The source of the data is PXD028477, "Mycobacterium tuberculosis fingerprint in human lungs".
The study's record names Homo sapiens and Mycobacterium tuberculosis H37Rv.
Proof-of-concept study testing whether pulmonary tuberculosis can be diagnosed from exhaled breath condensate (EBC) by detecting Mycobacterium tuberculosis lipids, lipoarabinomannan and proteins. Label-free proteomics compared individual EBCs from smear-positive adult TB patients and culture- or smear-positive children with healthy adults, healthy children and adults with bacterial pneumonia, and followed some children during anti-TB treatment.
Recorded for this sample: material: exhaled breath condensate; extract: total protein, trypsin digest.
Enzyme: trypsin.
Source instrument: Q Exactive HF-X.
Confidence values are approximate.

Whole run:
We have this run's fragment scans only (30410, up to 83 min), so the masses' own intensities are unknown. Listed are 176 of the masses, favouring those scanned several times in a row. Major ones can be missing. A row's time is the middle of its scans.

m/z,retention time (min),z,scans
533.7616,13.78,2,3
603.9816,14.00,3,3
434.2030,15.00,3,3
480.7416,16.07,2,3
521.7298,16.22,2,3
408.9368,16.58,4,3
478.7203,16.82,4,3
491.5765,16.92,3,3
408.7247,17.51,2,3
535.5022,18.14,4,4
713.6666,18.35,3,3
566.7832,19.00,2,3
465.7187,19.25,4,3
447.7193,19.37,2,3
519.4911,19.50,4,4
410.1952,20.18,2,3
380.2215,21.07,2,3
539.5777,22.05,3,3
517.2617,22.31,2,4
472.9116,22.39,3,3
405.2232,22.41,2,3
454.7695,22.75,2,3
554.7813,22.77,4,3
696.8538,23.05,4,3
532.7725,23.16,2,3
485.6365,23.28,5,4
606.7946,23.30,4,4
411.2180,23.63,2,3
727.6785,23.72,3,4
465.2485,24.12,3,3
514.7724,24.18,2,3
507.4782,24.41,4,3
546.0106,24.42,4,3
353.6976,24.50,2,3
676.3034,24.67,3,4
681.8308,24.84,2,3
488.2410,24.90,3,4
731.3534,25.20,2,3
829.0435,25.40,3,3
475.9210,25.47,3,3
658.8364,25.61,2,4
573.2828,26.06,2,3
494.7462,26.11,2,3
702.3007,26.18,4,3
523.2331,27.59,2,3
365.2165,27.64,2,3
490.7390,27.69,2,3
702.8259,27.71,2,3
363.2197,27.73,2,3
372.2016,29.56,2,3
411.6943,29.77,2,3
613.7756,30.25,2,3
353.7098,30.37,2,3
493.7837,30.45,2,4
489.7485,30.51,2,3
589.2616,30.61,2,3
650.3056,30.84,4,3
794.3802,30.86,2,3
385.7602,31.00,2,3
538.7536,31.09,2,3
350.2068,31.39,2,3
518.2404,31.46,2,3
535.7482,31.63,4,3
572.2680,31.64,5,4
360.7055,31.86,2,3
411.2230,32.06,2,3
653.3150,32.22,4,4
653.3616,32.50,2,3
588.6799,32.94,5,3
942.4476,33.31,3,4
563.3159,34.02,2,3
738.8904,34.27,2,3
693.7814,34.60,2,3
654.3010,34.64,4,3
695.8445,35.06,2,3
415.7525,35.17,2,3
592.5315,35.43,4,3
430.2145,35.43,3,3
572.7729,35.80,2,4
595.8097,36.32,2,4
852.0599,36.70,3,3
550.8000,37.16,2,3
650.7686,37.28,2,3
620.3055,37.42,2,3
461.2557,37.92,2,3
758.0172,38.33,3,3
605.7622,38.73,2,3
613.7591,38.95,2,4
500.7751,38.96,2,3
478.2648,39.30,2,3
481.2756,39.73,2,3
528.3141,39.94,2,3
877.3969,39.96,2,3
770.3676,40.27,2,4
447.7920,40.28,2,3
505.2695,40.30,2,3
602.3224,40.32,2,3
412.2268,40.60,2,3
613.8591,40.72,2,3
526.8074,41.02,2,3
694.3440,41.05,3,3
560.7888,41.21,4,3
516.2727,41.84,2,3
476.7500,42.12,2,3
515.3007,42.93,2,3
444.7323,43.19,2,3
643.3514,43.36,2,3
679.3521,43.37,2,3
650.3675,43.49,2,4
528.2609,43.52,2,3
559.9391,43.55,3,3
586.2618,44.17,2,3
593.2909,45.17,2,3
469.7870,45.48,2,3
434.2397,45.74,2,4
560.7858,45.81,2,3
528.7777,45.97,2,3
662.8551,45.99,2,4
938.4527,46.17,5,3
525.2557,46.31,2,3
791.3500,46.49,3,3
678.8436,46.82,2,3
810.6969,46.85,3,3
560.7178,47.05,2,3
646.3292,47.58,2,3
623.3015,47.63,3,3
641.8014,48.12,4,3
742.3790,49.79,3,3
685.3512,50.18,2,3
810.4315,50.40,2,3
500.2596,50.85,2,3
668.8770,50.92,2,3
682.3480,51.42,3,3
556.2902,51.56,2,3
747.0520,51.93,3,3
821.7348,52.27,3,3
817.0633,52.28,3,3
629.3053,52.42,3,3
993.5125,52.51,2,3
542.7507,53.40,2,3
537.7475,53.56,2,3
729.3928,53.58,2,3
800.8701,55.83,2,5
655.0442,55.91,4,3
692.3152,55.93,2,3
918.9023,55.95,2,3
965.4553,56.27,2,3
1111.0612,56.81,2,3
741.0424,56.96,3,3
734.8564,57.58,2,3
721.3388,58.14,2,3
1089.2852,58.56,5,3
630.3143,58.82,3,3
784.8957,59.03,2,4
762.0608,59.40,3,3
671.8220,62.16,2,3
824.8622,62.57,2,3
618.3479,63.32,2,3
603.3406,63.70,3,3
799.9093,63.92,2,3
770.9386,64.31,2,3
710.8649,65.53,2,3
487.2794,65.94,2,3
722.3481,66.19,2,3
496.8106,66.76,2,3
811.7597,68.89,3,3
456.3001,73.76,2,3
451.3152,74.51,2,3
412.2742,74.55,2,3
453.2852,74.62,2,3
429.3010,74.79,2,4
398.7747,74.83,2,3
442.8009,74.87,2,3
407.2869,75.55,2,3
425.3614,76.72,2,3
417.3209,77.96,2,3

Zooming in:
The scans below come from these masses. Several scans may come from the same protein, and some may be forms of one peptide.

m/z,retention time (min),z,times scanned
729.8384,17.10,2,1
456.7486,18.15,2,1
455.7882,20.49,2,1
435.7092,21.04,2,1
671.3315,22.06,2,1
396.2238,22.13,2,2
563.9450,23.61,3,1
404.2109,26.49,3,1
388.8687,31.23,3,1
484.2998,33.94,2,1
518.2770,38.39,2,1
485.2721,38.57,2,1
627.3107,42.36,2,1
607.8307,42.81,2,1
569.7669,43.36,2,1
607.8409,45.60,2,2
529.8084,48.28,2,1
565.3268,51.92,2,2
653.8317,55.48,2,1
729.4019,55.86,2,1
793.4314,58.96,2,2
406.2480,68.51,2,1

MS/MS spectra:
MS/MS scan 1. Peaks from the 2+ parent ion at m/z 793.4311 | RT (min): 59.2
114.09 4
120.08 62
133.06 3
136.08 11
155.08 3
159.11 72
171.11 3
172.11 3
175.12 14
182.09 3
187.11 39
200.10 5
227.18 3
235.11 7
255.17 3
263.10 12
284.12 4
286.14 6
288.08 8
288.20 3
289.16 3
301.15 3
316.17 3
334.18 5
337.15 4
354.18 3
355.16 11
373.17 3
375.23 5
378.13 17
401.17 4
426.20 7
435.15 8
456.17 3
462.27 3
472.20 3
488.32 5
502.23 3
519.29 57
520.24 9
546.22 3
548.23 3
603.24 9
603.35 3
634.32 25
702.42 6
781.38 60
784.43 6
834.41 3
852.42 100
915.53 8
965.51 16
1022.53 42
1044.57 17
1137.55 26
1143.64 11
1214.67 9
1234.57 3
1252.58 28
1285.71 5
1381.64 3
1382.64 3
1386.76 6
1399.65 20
Top hit: QATAAVENVVDTIVR
Probability correct: 0.98
Protein: DNA-binding protein HupB (hupB, P9WMK7)
Fragment annotation: y9 at 1044.57, b10-H2O at 965.51, y1 at 175.12, y10 at 1143.64, b4-NH3 at 355.16, y11 at 1214.67, y8 at 915.53, b5-NH3 at 426.20, y6 at 702.42, precursor-H2O^2+ at 784.43, y13 at 1386.76, y12 at 1285.71, y4 at 488.32, b2 at 200.10, b3-NH3 at 284.12, b4-H2O at 354.18, a2 at 172.11, b2-H2O at 182.09, y5 at 603.35, b3 at 301.15
Likely also present: SVFDDGLAFDGSSIR (2+, m/z 793.38): b2 at 187.11, y2 at 288.20, b3 at 334.18, y3 at 375.23, y4 at 462.27, y5 at 519.29, y6 at 634.32, y7 at 781.38, y8 at 852.42, y10 at 1022.53, y11 at 1137.55, y12 at 1252.58, y13 at 1399.65

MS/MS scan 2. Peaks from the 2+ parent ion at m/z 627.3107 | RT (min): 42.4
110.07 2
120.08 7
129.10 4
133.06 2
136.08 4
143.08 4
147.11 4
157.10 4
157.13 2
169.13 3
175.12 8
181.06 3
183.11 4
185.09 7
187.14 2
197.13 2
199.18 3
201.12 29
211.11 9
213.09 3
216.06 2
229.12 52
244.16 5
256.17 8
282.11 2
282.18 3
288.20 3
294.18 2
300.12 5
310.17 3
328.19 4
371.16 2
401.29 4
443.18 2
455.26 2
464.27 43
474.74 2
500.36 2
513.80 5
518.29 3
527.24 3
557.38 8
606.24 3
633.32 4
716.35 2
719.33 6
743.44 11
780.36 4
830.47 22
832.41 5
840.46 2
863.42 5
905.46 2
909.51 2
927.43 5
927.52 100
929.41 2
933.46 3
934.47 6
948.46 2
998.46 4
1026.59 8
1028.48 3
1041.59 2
Top hit: AALAFM[Oxidation]DTELR
Probability correct: 0.90
Protein: Uncharacterized protein Rv1260 (Rv1260, P9WM51)
Fragment annotation: b3 at 256.17, y1 at 175.12, F immonium at 120.08, y7 at 927.43, y7-CH4SO at 863.42, y6 at 780.36, y8 at 998.46, y5 at 633.32, b2 at 143.08, y2 at 288.20, y4 at 518.29, y6-CH4SO at 716.35
Likely also present: EVVPSDAGVIIR (2+, m/z 627.86): b2 at 229.12, b3 at 328.19, y3 at 401.29, y4 at 500.36, y5 at 557.38, y7 at 743.44, y8 at 830.47, y9 at 927.52, y10 at 1026.59

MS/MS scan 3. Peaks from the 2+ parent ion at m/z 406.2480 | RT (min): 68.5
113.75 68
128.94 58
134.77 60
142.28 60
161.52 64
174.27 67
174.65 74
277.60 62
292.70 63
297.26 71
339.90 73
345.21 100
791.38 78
Top hit: no confident match

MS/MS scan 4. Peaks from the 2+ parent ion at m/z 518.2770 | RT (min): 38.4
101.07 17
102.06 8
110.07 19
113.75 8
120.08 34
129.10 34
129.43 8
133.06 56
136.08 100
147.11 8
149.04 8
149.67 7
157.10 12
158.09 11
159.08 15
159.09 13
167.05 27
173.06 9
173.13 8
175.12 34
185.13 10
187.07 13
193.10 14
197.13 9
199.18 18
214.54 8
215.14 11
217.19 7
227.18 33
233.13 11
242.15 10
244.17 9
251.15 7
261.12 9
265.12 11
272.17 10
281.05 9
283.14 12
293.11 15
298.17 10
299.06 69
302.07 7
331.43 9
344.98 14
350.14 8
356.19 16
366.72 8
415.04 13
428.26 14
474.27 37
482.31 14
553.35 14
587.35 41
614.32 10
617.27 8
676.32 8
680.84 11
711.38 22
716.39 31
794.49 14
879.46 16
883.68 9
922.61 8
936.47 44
Top hit: VGYEIALDR
Probability correct: 0.99
Protein: Uncharacterized protein Rv1312 (Rv1312, P9WM29)
Fragment annotation: Y immonium at 136.08, y8 at 936.47, y5 at 587.35, y4 at 474.27, a2 at 129.10, y1 at 175.12, y6 at 716.39, y7 at 879.46, b2 at 157.10, y1-NH3 at 158.09, E immonium at 102.06

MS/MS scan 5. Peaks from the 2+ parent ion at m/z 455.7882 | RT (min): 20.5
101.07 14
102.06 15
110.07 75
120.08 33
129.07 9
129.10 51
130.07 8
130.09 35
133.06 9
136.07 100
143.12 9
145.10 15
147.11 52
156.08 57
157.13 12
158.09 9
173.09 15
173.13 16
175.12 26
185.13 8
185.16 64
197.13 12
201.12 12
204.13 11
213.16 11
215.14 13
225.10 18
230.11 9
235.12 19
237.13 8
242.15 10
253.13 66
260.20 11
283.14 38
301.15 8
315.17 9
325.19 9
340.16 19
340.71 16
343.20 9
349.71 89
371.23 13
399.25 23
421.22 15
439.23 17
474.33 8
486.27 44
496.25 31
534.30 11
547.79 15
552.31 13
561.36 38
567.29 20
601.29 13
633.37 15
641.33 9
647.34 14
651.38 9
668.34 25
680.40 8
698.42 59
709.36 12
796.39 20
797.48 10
Top hit: IVHSITIK
Probability correct: 0.99
Protein: Uncharacterized protein Rv1260 (Rv1260, P9WM51)
Fragment annotation: y6^2+ at 349.71, H immonium at 110.07, a2 at 185.16, y6 at 698.42, y1 at 147.11, y1-H2O at 129.10, y5 at 561.36, y1-NH3 at 130.09, y7^2+ at 399.25, int. HSIT at 439.23, y6-H2O^2+ at 340.71, b6-H2O at 633.37, b2 at 213.16, y2 at 260.20, y7 at 797.48, b6 at 651.38, y4 at 474.33, y6-H2O at 680.40

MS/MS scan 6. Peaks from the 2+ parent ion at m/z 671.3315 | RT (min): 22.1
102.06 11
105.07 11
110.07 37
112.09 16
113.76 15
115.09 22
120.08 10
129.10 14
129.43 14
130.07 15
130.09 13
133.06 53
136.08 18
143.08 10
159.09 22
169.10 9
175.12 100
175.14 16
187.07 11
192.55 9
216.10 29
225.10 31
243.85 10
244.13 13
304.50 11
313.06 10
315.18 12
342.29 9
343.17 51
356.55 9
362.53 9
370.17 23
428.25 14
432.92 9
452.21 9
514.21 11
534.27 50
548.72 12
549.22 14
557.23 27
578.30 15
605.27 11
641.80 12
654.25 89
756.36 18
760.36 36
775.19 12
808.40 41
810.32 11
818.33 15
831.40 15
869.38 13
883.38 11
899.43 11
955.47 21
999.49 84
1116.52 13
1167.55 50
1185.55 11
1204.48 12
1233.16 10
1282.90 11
Top hit: GERPAAPEFPDR
Probability correct: 0.99
Protein: 3-hydroxyacyl-thioester dehydratase Y (htdY, I6YBZ8)
Fragment annotation: y1 at 175.12, y9 at 999.49, b3 at 343.17, y4 at 534.27, b11 at 1167.55, b8 at 808.40, y6 at 760.36, y3-NH3 at 370.17, b9 at 955.47, R-NH3 immonium at 112.09, y10^2+ at 578.30, y7 at 831.40, a3 at 315.18, b2 at 187.07, E immonium at 102.06, F immonium at 120.08

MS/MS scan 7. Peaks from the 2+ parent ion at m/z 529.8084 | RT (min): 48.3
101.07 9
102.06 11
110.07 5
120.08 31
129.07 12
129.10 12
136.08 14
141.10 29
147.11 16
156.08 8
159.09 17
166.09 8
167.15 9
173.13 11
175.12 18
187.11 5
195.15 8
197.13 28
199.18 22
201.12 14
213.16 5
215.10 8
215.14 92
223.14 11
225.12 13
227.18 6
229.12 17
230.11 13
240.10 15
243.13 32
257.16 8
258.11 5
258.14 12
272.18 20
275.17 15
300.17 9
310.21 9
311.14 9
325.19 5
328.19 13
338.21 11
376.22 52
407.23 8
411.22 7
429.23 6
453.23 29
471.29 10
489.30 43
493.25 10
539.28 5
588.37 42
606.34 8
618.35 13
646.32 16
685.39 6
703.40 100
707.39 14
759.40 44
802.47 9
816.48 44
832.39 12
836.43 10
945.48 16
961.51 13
Top hit: ELIDVLTQK
Probability correct: 0.99
Protein: DNA-binding protein HupB (hupB, P9WMK7)
Fragment annotation: y6 at 703.40, a2 at 215.14, y3 at 376.22, y7 at 816.48, y4 at 489.30, y5 at 588.37, b2 at 243.13, b4-H2O at 453.23, int. LI-CO at 199.18, int. ID at 229.12, y1 at 147.11, y2 at 275.17, int. ID-CO at 201.12, int. IDV at 328.19, int. TQ at 230.11, b2-H2O at 225.12, y2-NH3 at 258.14, y1-H2O at 129.10, b3-H2O at 338.21, a1 at 102.06, y4-H2O at 471.29, Q immonium at 101.07, int. DV at 215.10, y2-H2O at 257.16, int. LI at 227.18, int. DVLT at 429.23, y6-H2O at 685.39, int. DV-CO at 187.11, int. VL at 213.16

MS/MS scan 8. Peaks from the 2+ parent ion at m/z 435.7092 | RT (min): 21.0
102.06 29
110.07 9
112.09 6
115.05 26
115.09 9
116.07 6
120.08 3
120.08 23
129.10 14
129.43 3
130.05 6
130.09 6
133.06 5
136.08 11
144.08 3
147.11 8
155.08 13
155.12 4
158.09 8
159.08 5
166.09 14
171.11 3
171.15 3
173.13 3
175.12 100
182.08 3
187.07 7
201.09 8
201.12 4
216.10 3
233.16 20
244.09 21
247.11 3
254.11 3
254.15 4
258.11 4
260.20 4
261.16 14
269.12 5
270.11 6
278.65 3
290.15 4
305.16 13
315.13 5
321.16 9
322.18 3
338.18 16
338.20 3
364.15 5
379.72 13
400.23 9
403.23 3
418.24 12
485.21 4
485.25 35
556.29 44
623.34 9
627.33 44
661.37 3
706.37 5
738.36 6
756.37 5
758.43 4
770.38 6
Top hit: GGEAAFYR
Probability correct: 0.99
Protein: Uncharacterized protein Rv1312 (Rv1312, P9WM29)
Fragment annotation: y1 at 175.12, y4 at 556.29, y5 at 627.33, y3 at 485.25, E immonium at 102.06, b2 at 115.05, F immonium at 120.08, b3 at 244.09, y2 at 338.18, Y immonium at 136.08, y2-NH3 at 321.16, y1-NH3 at 158.09, int. EA at 201.09, int. GE at 187.07, y6-H2O at 738.36, R-NH3 immonium at 112.09, int. GE-CO at 159.08, y6 at 756.37, b4 at 315.13, int. GEA at 258.11, int. AAF at 290.15, a3 at 216.10, y4^2+ at 278.65

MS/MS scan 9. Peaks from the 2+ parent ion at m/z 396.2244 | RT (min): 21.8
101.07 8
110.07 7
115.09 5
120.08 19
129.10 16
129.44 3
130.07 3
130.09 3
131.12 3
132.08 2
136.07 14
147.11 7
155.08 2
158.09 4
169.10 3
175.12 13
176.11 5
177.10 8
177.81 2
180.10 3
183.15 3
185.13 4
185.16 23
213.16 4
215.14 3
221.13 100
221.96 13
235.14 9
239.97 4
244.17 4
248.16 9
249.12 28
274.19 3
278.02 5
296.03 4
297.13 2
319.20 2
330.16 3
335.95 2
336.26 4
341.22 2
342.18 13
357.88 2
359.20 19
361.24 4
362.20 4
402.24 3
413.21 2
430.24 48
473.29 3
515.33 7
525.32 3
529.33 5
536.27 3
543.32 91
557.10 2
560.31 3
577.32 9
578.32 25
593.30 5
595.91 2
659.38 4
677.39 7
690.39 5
Top hit: TFIAPSR
Probability correct: 0.98
Protein: Nudix hydrolase domain-containing protein (Rv3672c, I6XHX8)
Fragment annotation: a2 at 221.13, y5 at 543.32, y4 at 430.24, b2 at 249.12, y3 at 359.20, F immonium at 120.08, y1 at 175.12, y3-NH3 at 342.18, y6 at 690.39, int. IA at 185.13, b3 at 362.20, y1-NH3 at 158.09, y5-H2O at 525.32, int. AP at 169.10

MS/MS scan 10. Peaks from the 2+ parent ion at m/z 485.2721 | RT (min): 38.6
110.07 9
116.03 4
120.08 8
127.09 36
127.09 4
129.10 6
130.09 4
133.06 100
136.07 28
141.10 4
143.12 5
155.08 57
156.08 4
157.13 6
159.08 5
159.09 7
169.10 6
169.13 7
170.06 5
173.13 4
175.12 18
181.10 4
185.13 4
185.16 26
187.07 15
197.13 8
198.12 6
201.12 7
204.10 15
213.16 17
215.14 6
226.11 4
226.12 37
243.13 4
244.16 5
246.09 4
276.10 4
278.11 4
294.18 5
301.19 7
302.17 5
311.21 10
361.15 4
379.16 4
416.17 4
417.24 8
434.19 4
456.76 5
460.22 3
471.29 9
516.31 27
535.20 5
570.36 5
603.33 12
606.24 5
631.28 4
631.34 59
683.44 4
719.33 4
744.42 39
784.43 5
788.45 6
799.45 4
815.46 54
Top hit: GPALDVLER
Probability correct: 0.99
Protein: Uncharacterized protein Rv1260 (Rv1260, P9WM51)
Fragment annotation: y5 at 631.34, b2 at 155.08, y7 at 815.46, y6 at 744.42, b3 at 226.12, a2 at 127.09, y4 at 516.31, int. VL-CO at 185.16, y1 at 175.12, int. VL at 213.16, y3 at 417.24, int. PA at 169.10, int. AL-CO at 157.13, int. LE-CO at 215.14, a3 at 198.12, y8^2+ at 456.76, int. AL at 185.13, int. LE at 243.13, int. PA-CO at 141.10

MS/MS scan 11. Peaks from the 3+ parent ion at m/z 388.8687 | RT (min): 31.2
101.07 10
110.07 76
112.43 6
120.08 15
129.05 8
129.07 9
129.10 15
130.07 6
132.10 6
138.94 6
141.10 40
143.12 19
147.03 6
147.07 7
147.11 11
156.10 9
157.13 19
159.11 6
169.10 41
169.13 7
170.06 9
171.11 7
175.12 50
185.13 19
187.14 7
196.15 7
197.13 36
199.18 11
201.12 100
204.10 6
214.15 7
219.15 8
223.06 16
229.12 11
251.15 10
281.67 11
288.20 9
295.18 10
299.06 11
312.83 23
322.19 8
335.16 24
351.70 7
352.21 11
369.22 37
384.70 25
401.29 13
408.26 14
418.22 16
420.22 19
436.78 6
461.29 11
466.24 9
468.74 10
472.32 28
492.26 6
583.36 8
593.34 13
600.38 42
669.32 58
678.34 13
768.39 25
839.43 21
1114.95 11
Top hit: DIPAVGGHGWR
Probability correct: 0.99
Protein: Uncharacterized protein Rv1312 (Rv1312, P9WM29)
Fragment annotation: a2 at 201.12, H immonium at 110.07, y6 at 669.32, y1 at 175.12, y7^2+ at 384.70, y7 at 768.39, y6^2+ at 335.16, y9^3+ at 312.83, y8 at 839.43, y8^2+ at 420.22, y3 at 418.22, b2 at 229.12, y9^2+ at 468.74

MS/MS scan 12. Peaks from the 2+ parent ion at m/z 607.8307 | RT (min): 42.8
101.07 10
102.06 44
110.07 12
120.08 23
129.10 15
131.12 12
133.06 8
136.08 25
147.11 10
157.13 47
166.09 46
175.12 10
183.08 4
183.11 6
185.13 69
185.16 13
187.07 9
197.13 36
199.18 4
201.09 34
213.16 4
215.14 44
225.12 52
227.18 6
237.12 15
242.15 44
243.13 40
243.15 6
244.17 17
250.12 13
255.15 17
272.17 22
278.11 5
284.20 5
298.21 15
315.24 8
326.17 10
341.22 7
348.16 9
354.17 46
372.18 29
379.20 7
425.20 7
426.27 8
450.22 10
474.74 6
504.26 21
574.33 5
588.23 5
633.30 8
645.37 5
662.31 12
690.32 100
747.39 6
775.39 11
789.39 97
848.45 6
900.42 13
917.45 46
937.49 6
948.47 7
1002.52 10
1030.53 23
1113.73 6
Top hit: ALLQVGETMPR
Probability correct: 0.99
Protein: Monoacylglycerol lipase (Rv0183, O07427)
Fragment annotation: y6 at 690.32, y7 at 789.39, b2 at 185.13, a2 at 157.13, y8 at 917.45, E immonium at 102.06, y9 at 1030.53, y2 at 272.17, y4 at 504.26, y2-NH3 at 255.15, b3 at 298.21, y8-NH3 at 900.42, Q immonium at 101.07, y1 at 175.12, y8-H2O^2+ at 450.22, y5 at 633.30, b4 at 426.27, int. LQV at 341.22

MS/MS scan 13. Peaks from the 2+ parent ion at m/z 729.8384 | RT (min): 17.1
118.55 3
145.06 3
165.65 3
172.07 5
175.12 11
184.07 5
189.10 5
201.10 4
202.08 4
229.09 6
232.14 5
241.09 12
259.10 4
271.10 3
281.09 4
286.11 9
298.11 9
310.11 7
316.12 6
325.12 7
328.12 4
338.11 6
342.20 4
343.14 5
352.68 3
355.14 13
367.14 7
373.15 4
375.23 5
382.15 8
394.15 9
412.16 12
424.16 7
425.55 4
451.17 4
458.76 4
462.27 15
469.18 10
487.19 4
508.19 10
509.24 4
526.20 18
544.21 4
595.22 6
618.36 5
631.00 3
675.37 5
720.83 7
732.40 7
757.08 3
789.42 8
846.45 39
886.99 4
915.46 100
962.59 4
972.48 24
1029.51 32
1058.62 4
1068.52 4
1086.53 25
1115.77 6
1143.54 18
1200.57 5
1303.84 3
Top hit: EGEGGGGAGQREAQR
Probability correct: 0.90
Protein: Methyltransferase (ERS007703_05276, A0A0U0TCK1)
Fragment annotation: y8 at 915.46, y10 at 1029.51, y11 at 1086.53, y9 at 972.48, y12 at 1143.54, y1 at 175.12, precursor-H2O^2+ at 720.83, y11-H2O at 1068.52

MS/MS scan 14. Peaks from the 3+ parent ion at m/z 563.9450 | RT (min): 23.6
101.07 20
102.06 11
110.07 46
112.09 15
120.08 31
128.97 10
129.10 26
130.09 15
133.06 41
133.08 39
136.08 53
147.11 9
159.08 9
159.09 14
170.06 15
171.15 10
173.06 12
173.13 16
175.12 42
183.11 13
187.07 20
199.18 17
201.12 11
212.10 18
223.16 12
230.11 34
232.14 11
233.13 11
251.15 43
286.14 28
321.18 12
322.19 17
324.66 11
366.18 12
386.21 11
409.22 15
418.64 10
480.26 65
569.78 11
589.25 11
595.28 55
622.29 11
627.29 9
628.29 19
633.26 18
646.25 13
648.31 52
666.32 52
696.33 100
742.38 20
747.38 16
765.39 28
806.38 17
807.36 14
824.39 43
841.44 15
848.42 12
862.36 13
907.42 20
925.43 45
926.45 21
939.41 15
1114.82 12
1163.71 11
Top hit: LHDAGATVTQTDASFR
Probability correct: 0.99
Protein: UDP-N-acetylglucosamine 1-carboxyvinyltransferase (murA, P9WJM1)
Fragment annotation: y6 at 696.33, y4 at 480.26, y5 at 595.28, b7-H2O at 648.31, b7 at 666.32, H immonium at 110.07, y8 at 925.43, y7 at 824.39, b2 at 251.15, y1 at 175.12, int. TQ at 230.11, F immonium at 120.08, b8 at 765.39, Q immonium at 101.07, y8-H2O at 907.42, int. DA at 187.07, int. TQ-H2O at 212.10, y7-H2O at 806.38, y2 at 322.19, int. TV-CO at 173.13, b8-H2O at 747.38, R-NH3 immonium at 112.09, y3 at 409.22, y7-NH3 at 807.36, int. TV-H2O at 183.11, a2 at 223.16, b3 at 366.18, b9-H2O at 848.42, int. TV at 201.12, b7-H2O^2+ at 324.66, int. AS at 159.08

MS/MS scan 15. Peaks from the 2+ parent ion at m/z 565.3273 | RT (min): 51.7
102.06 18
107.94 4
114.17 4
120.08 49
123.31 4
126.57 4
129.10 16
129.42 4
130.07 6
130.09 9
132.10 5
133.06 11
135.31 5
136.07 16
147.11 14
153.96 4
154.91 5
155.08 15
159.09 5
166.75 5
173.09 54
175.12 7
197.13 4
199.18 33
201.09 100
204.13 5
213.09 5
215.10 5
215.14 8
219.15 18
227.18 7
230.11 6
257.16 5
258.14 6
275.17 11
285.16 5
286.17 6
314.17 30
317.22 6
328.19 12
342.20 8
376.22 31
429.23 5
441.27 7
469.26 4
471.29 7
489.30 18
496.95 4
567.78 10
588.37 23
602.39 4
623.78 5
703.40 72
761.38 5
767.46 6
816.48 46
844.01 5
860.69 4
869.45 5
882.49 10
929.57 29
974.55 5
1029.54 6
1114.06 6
Compared with scan 7, the neutral mass is about 71.04 Da heavier. Shared peaks include that scan's y1, y2, y3, y4, y5, y6 and y7. Shifted by that mass: scan 7's b2 to 314.17 (b3 here).
Top hit: AELIDVLTQK
Probability correct: 0.99
Protein: DNA-binding protein HupB (hupB, P9WMK7)
Fragment annotation: b2 at 201.09, y6 at 703.40, a2 at 173.09, y7 at 816.48, int. LI-CO at 199.18, y3 at 376.22, b3 at 314.17, y8 at 929.57, y5 at 588.37, E immonium at 102.06, y4 at 489.30, y1-H2O at 129.10, y1 at 147.11, int. IDV at 328.19, y2 at 275.17, y1-NH3 at 130.09, int. LT at 215.14, int. LID at 342.20, int. LI at 227.18, y4-H2O at 471.29, int. LIDV at 441.27, a3 at 286.17, y2-NH3 at 258.14, int. TQ at 230.11, y2-H2O at 257.16, int. DV at 215.10, int. DVLT at 429.23, int. LT-H2O at 197.13

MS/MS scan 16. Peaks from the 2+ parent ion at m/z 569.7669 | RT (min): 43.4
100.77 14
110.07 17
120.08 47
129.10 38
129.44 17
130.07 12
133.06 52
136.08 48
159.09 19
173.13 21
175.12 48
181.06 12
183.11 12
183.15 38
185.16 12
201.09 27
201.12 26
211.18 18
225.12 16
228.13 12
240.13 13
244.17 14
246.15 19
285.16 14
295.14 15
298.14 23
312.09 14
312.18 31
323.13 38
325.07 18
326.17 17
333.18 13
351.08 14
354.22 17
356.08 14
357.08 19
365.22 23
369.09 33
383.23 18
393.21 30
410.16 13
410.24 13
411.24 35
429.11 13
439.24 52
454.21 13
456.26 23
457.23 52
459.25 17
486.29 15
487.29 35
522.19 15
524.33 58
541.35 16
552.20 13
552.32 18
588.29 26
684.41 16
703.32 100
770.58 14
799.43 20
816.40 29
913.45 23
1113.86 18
Top hit: [Gln->pyro-Glu]-QNPLDEFHR
Probability correct: 0.99
Protein: Protein translocase subunit SecA 2 (secA2, P9WGP3)
Fragment annotation: y5 at 703.32, y7^2+ at 457.23, y1 at 175.12, F immonium at 120.08, b3 at 323.13, y2 at 312.18, y6 at 816.40, y4 at 588.29, y7 at 913.45, H immonium at 110.07, y3 at 459.25, int. PLD at 326.17, a3 at 295.14

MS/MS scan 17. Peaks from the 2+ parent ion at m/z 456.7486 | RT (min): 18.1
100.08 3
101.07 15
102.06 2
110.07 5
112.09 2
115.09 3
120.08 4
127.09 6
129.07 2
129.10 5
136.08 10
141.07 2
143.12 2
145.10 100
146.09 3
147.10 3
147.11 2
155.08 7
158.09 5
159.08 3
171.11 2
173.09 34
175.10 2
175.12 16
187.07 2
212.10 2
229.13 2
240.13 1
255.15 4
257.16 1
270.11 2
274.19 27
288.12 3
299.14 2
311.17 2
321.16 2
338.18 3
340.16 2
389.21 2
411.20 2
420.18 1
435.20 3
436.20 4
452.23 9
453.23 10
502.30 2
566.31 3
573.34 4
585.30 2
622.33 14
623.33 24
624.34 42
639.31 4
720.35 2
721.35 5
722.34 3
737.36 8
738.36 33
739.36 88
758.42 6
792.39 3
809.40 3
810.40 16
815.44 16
Top hit: PGGQAIDVR
Probability correct: 0.99
Protein: Uncharacterized protein Rv1260 (Rv1260, P9WM51)
Fragment annotation: y2 at 274.19, y8 at 815.44, y1 at 175.12, Q immonium at 101.07, b2 at 155.08, a2 at 127.09, y7 at 758.42, b8-NH3 at 721.35, y1-NH3 at 158.09, y5 at 573.34, b7 at 639.31, b3 at 212.10, b4 at 340.16, y3 at 389.21, R-NH3 immonium at 112.09, b5 at 411.20, y4 at 502.30, y2-NH3 at 257.16

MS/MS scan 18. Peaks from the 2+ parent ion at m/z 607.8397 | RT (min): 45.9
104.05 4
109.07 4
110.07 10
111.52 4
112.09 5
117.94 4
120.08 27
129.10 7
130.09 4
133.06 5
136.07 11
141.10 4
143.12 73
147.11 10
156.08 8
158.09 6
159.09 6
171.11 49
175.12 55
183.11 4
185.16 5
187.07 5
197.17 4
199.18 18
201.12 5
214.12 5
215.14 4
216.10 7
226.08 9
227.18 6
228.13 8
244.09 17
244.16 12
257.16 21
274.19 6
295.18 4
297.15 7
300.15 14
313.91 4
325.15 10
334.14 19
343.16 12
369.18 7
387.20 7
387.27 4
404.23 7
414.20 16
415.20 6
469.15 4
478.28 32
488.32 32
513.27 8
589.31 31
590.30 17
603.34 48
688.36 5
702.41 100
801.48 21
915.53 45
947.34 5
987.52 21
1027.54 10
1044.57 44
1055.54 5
Relative to scan 1, this peptide measures about 371.18 Da lighter. Recurring here: that scan's y1, y4, y5, y6, y8 and y9.
Top hit: AVENVVDTIVR
Probability correct: 0.99
Protein: DNA-binding protein HupB (hupB, P9WMK7)
Fragment annotation: y6 at 702.41, a2 at 143.12, y1 at 175.12, b2 at 171.11, y5 at 603.34, y8 at 915.53, y9 at 1044.57, y4 at 488.32, y7 at 801.48, y2-NH3 at 257.16, int. EN at 244.09, b4 at 414.20, b3 at 300.15, int. VEN at 343.16, int. VEN-H2O at 325.15, y9-NH3 at 1027.54, int. EN-H2O at 226.08, b5 at 513.27, int. EN-CO at 216.10, y2 at 274.19, y1-NH3 at 158.09, int. NV at 214.12, R-NH3 immonium at 112.09, y3 at 387.27, int. TI at 215.14

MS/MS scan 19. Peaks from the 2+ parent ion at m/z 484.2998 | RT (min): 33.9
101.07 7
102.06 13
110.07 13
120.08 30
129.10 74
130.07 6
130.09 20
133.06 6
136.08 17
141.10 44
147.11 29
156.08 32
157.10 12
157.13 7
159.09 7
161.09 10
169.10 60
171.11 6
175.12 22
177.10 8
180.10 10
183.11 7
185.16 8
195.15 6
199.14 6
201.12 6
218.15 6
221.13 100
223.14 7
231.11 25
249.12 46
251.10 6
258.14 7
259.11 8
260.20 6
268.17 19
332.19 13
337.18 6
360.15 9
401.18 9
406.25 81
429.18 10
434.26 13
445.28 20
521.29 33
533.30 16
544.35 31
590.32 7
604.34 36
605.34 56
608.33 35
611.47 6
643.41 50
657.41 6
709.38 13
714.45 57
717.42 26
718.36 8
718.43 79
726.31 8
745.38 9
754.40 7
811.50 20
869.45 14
Top hit: GVPAVVLNAK
Probability correct: 0.99
Protein: Protein translocase subunit SecA 2 (secA2, P9WGP3)
Fragment annotation: y8^2+ at 406.25, a2 at 129.10, y7 at 714.45, y6 at 643.41, y5 at 544.35, y1 at 147.11, y8 at 811.50, y1-NH3 at 130.09, y4 at 445.28, int. VPA at 268.17, y3 at 332.19, b2 at 157.10, y2-NH3 at 201.12, y2 at 218.15

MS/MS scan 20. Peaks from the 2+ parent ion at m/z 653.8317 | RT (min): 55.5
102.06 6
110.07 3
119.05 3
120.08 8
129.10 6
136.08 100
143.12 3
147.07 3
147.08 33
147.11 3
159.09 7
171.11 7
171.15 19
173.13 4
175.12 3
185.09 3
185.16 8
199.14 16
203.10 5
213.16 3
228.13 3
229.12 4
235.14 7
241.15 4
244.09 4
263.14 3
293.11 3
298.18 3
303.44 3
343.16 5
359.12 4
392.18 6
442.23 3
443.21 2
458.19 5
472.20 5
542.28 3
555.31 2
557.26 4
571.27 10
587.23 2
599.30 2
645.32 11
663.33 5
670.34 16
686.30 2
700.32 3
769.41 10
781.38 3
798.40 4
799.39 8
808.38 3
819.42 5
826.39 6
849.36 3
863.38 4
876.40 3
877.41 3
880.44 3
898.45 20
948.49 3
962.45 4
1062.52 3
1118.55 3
Top hit: VVLDDGAVEYVAG
Probability correct: 0.99
Protein: 3-hydroxyacyl-thioester dehydratase Y (htdY, I6YBZ8)
Fragment annotation: Y immonium at 136.08, y2 at 147.08, b9 at 898.45, a2 at 171.15, b2 at 199.14, b7 at 670.34, precursor-NH3^2+ at 645.32, b8 at 769.41, int. VL-CO at 185.16, int. YV-CO at 235.14, int. AV at 171.11, int. VEY at 392.18, E immonium at 102.06, int. DGAV at 343.16, int. LD at 229.12, int. DDGA at 359.12, int. DGA at 244.09, b5 at 542.28, int. AV-CO at 143.12, y3-H2O at 228.13, int. EY at 293.11, b9-H2O at 880.44, int. VL at 213.16, int. YV at 263.14, int. VLDD at 443.21, b6 at 599.30

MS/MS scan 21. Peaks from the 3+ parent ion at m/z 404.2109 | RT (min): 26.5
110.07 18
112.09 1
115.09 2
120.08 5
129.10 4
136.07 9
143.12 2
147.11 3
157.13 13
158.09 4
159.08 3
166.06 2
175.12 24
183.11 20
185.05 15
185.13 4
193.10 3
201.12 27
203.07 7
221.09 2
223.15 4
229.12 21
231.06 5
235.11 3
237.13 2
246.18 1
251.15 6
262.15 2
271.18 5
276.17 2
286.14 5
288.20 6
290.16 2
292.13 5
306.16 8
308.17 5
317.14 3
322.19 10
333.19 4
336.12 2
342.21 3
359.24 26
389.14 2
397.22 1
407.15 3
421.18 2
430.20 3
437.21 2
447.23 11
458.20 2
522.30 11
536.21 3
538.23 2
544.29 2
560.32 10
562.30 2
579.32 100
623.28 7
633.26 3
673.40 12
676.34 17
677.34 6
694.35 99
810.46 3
Top hit: DDAVHLINASR
Probability correct: 0.99
Protein: Protein translocase subunit SecA 2 (secA2, P9WGP3)
Fragment annotation: y1 at 175.12, H immonium at 110.07, y6 at 673.40, y4 at 447.23, y5 at 560.32, a2 at 203.07, b2 at 231.06, y1-NH3 at 158.09, y3 at 333.19, y4-NH3 at 430.20, y7 at 810.46, b5 at 538.23, y2 at 262.15, R-NH3 immonium at 112.09, y7-NH3^2+ at 397.22
Likely also present: LDGYALR (2+, m/z 404.22): b2 at 229.12, b3 at 286.14, y2 at 288.20, y3 at 359.24, y4 at 522.30, y5 at 579.32, y6 at 694.35

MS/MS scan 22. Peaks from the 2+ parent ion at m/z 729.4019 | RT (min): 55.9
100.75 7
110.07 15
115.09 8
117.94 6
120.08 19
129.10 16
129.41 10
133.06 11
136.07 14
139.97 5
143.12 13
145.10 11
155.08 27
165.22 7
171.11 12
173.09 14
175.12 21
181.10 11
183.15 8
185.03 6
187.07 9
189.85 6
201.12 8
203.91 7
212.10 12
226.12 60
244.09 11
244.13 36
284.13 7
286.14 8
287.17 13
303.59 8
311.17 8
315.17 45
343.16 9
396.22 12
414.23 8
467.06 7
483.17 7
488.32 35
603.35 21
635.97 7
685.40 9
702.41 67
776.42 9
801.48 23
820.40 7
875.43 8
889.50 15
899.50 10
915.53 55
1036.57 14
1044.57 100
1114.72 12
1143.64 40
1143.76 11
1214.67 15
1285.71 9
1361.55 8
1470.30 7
Against scan 1, this peptide measures about 128.06 Da lighter. Recurring here: scan 1's y4, y5, y6, y8, y9, y10, y11 and y12. Shifted by that mass: that scan's b3 to 173.09 (b2 here).
Top hit: ATAAVENVVDTIVR
Probability correct: 0.99
Protein: DNA-binding protein HupB (hupB, P9WMK7)
Fragment annotation: y9 at 1044.57, y6 at 702.41, b3-H2O at 226.12, y8 at 915.53, b4 at 315.17, y10 at 1143.64, b3 at 244.13, y4 at 488.32, b2-H2O at 155.08, y7 at 801.48, y5 at 603.35, y1 at 175.12, y11 at 1214.67, b2 at 173.09, int. AV-CO at 143.12, a4 at 287.17, b5-H2O at 396.22, int. AV at 171.11, a2 at 145.10, int. EN at 244.09, y12 at 1285.71, int. VEN at 343.16, b5 at 414.23

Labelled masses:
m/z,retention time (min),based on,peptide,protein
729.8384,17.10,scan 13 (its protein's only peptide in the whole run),EGEGGGGAGQREAQR,Methyltransferase (A0A0U0TCK1) (rests on one peptide)
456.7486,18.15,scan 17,PGGQAIDVR,Rv1260
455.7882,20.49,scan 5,IVHSITIK,Rv1260
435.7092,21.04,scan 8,GGEAAFYR,Rv1312
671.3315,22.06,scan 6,GERPAAPEFPDR,htdY
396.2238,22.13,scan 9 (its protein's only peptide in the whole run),TFIAPSR,Nudix hydrolase domain-containing protein (I6XHX8) (rests on one peptide)
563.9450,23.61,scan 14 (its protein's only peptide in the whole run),LHDAGATVTQTDASFR,murA (rests on one peptide)
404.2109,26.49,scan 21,DDAVHLINASR,secA2
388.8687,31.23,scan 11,DIPAVGGHGWR,Rv1312
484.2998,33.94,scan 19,GVPAVVLNAK,secA2
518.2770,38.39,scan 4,VGYEIALDR,Rv1312
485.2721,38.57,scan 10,GPALDVLER,Rv1260
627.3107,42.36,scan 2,AALAFM[Oxidation]DTELR,Rv1260
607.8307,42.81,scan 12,ALLQVGETMPR,Rv0183
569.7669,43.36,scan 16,[Gln->pyro-Glu]-QNPLDEFHR,secA2
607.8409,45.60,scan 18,AVENVVDTIVR,hupB
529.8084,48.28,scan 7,ELIDVLTQK,hupB
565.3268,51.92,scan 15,AELIDVLTQK,hupB
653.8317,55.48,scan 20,VVLDDGAVEYVAG,htdY
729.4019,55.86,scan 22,ATAAVENVVDTIVR,hupB
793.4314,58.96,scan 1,QATAAVENVVDTIVR,hupB
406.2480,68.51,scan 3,not assigned,-

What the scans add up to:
- Scans 1, 7, 15, 18 and 22: 5 peptides of DNA-binding protein HupB (hupB, P9WMK7). These scans cover residues 6-15 and 22-36 of its 216 residues.
- Scans 2, 5, 10 and 17: 4 peptides of Uncharacterized protein Rv1260 (Rv1260, P9WM51). These scans cover residues 38-55, 219-229 and 363-370 of its 372 residues.
- Scans 4, 8 and 11: 3 peptides of Uncharacterized protein Rv1312 (Rv1312, P9WM29). These scans cover residues 40-50, 58-65 and 116-124 of its 147 residues.
- Scans 6 and 20: 2 peptides of 3-hydroxyacyl-thioester dehydratase Y (htdY, I6YBZ8). These scans cover residues 152-163 and 278-290 of its 290 residues.
- Scans 16, 19 and 21: 3 peptides of Protein translocase subunit SecA 2 (secA2, P9WGP3). These scans cover residues 353-363, 496-505 and 731-739 of its 808 residues.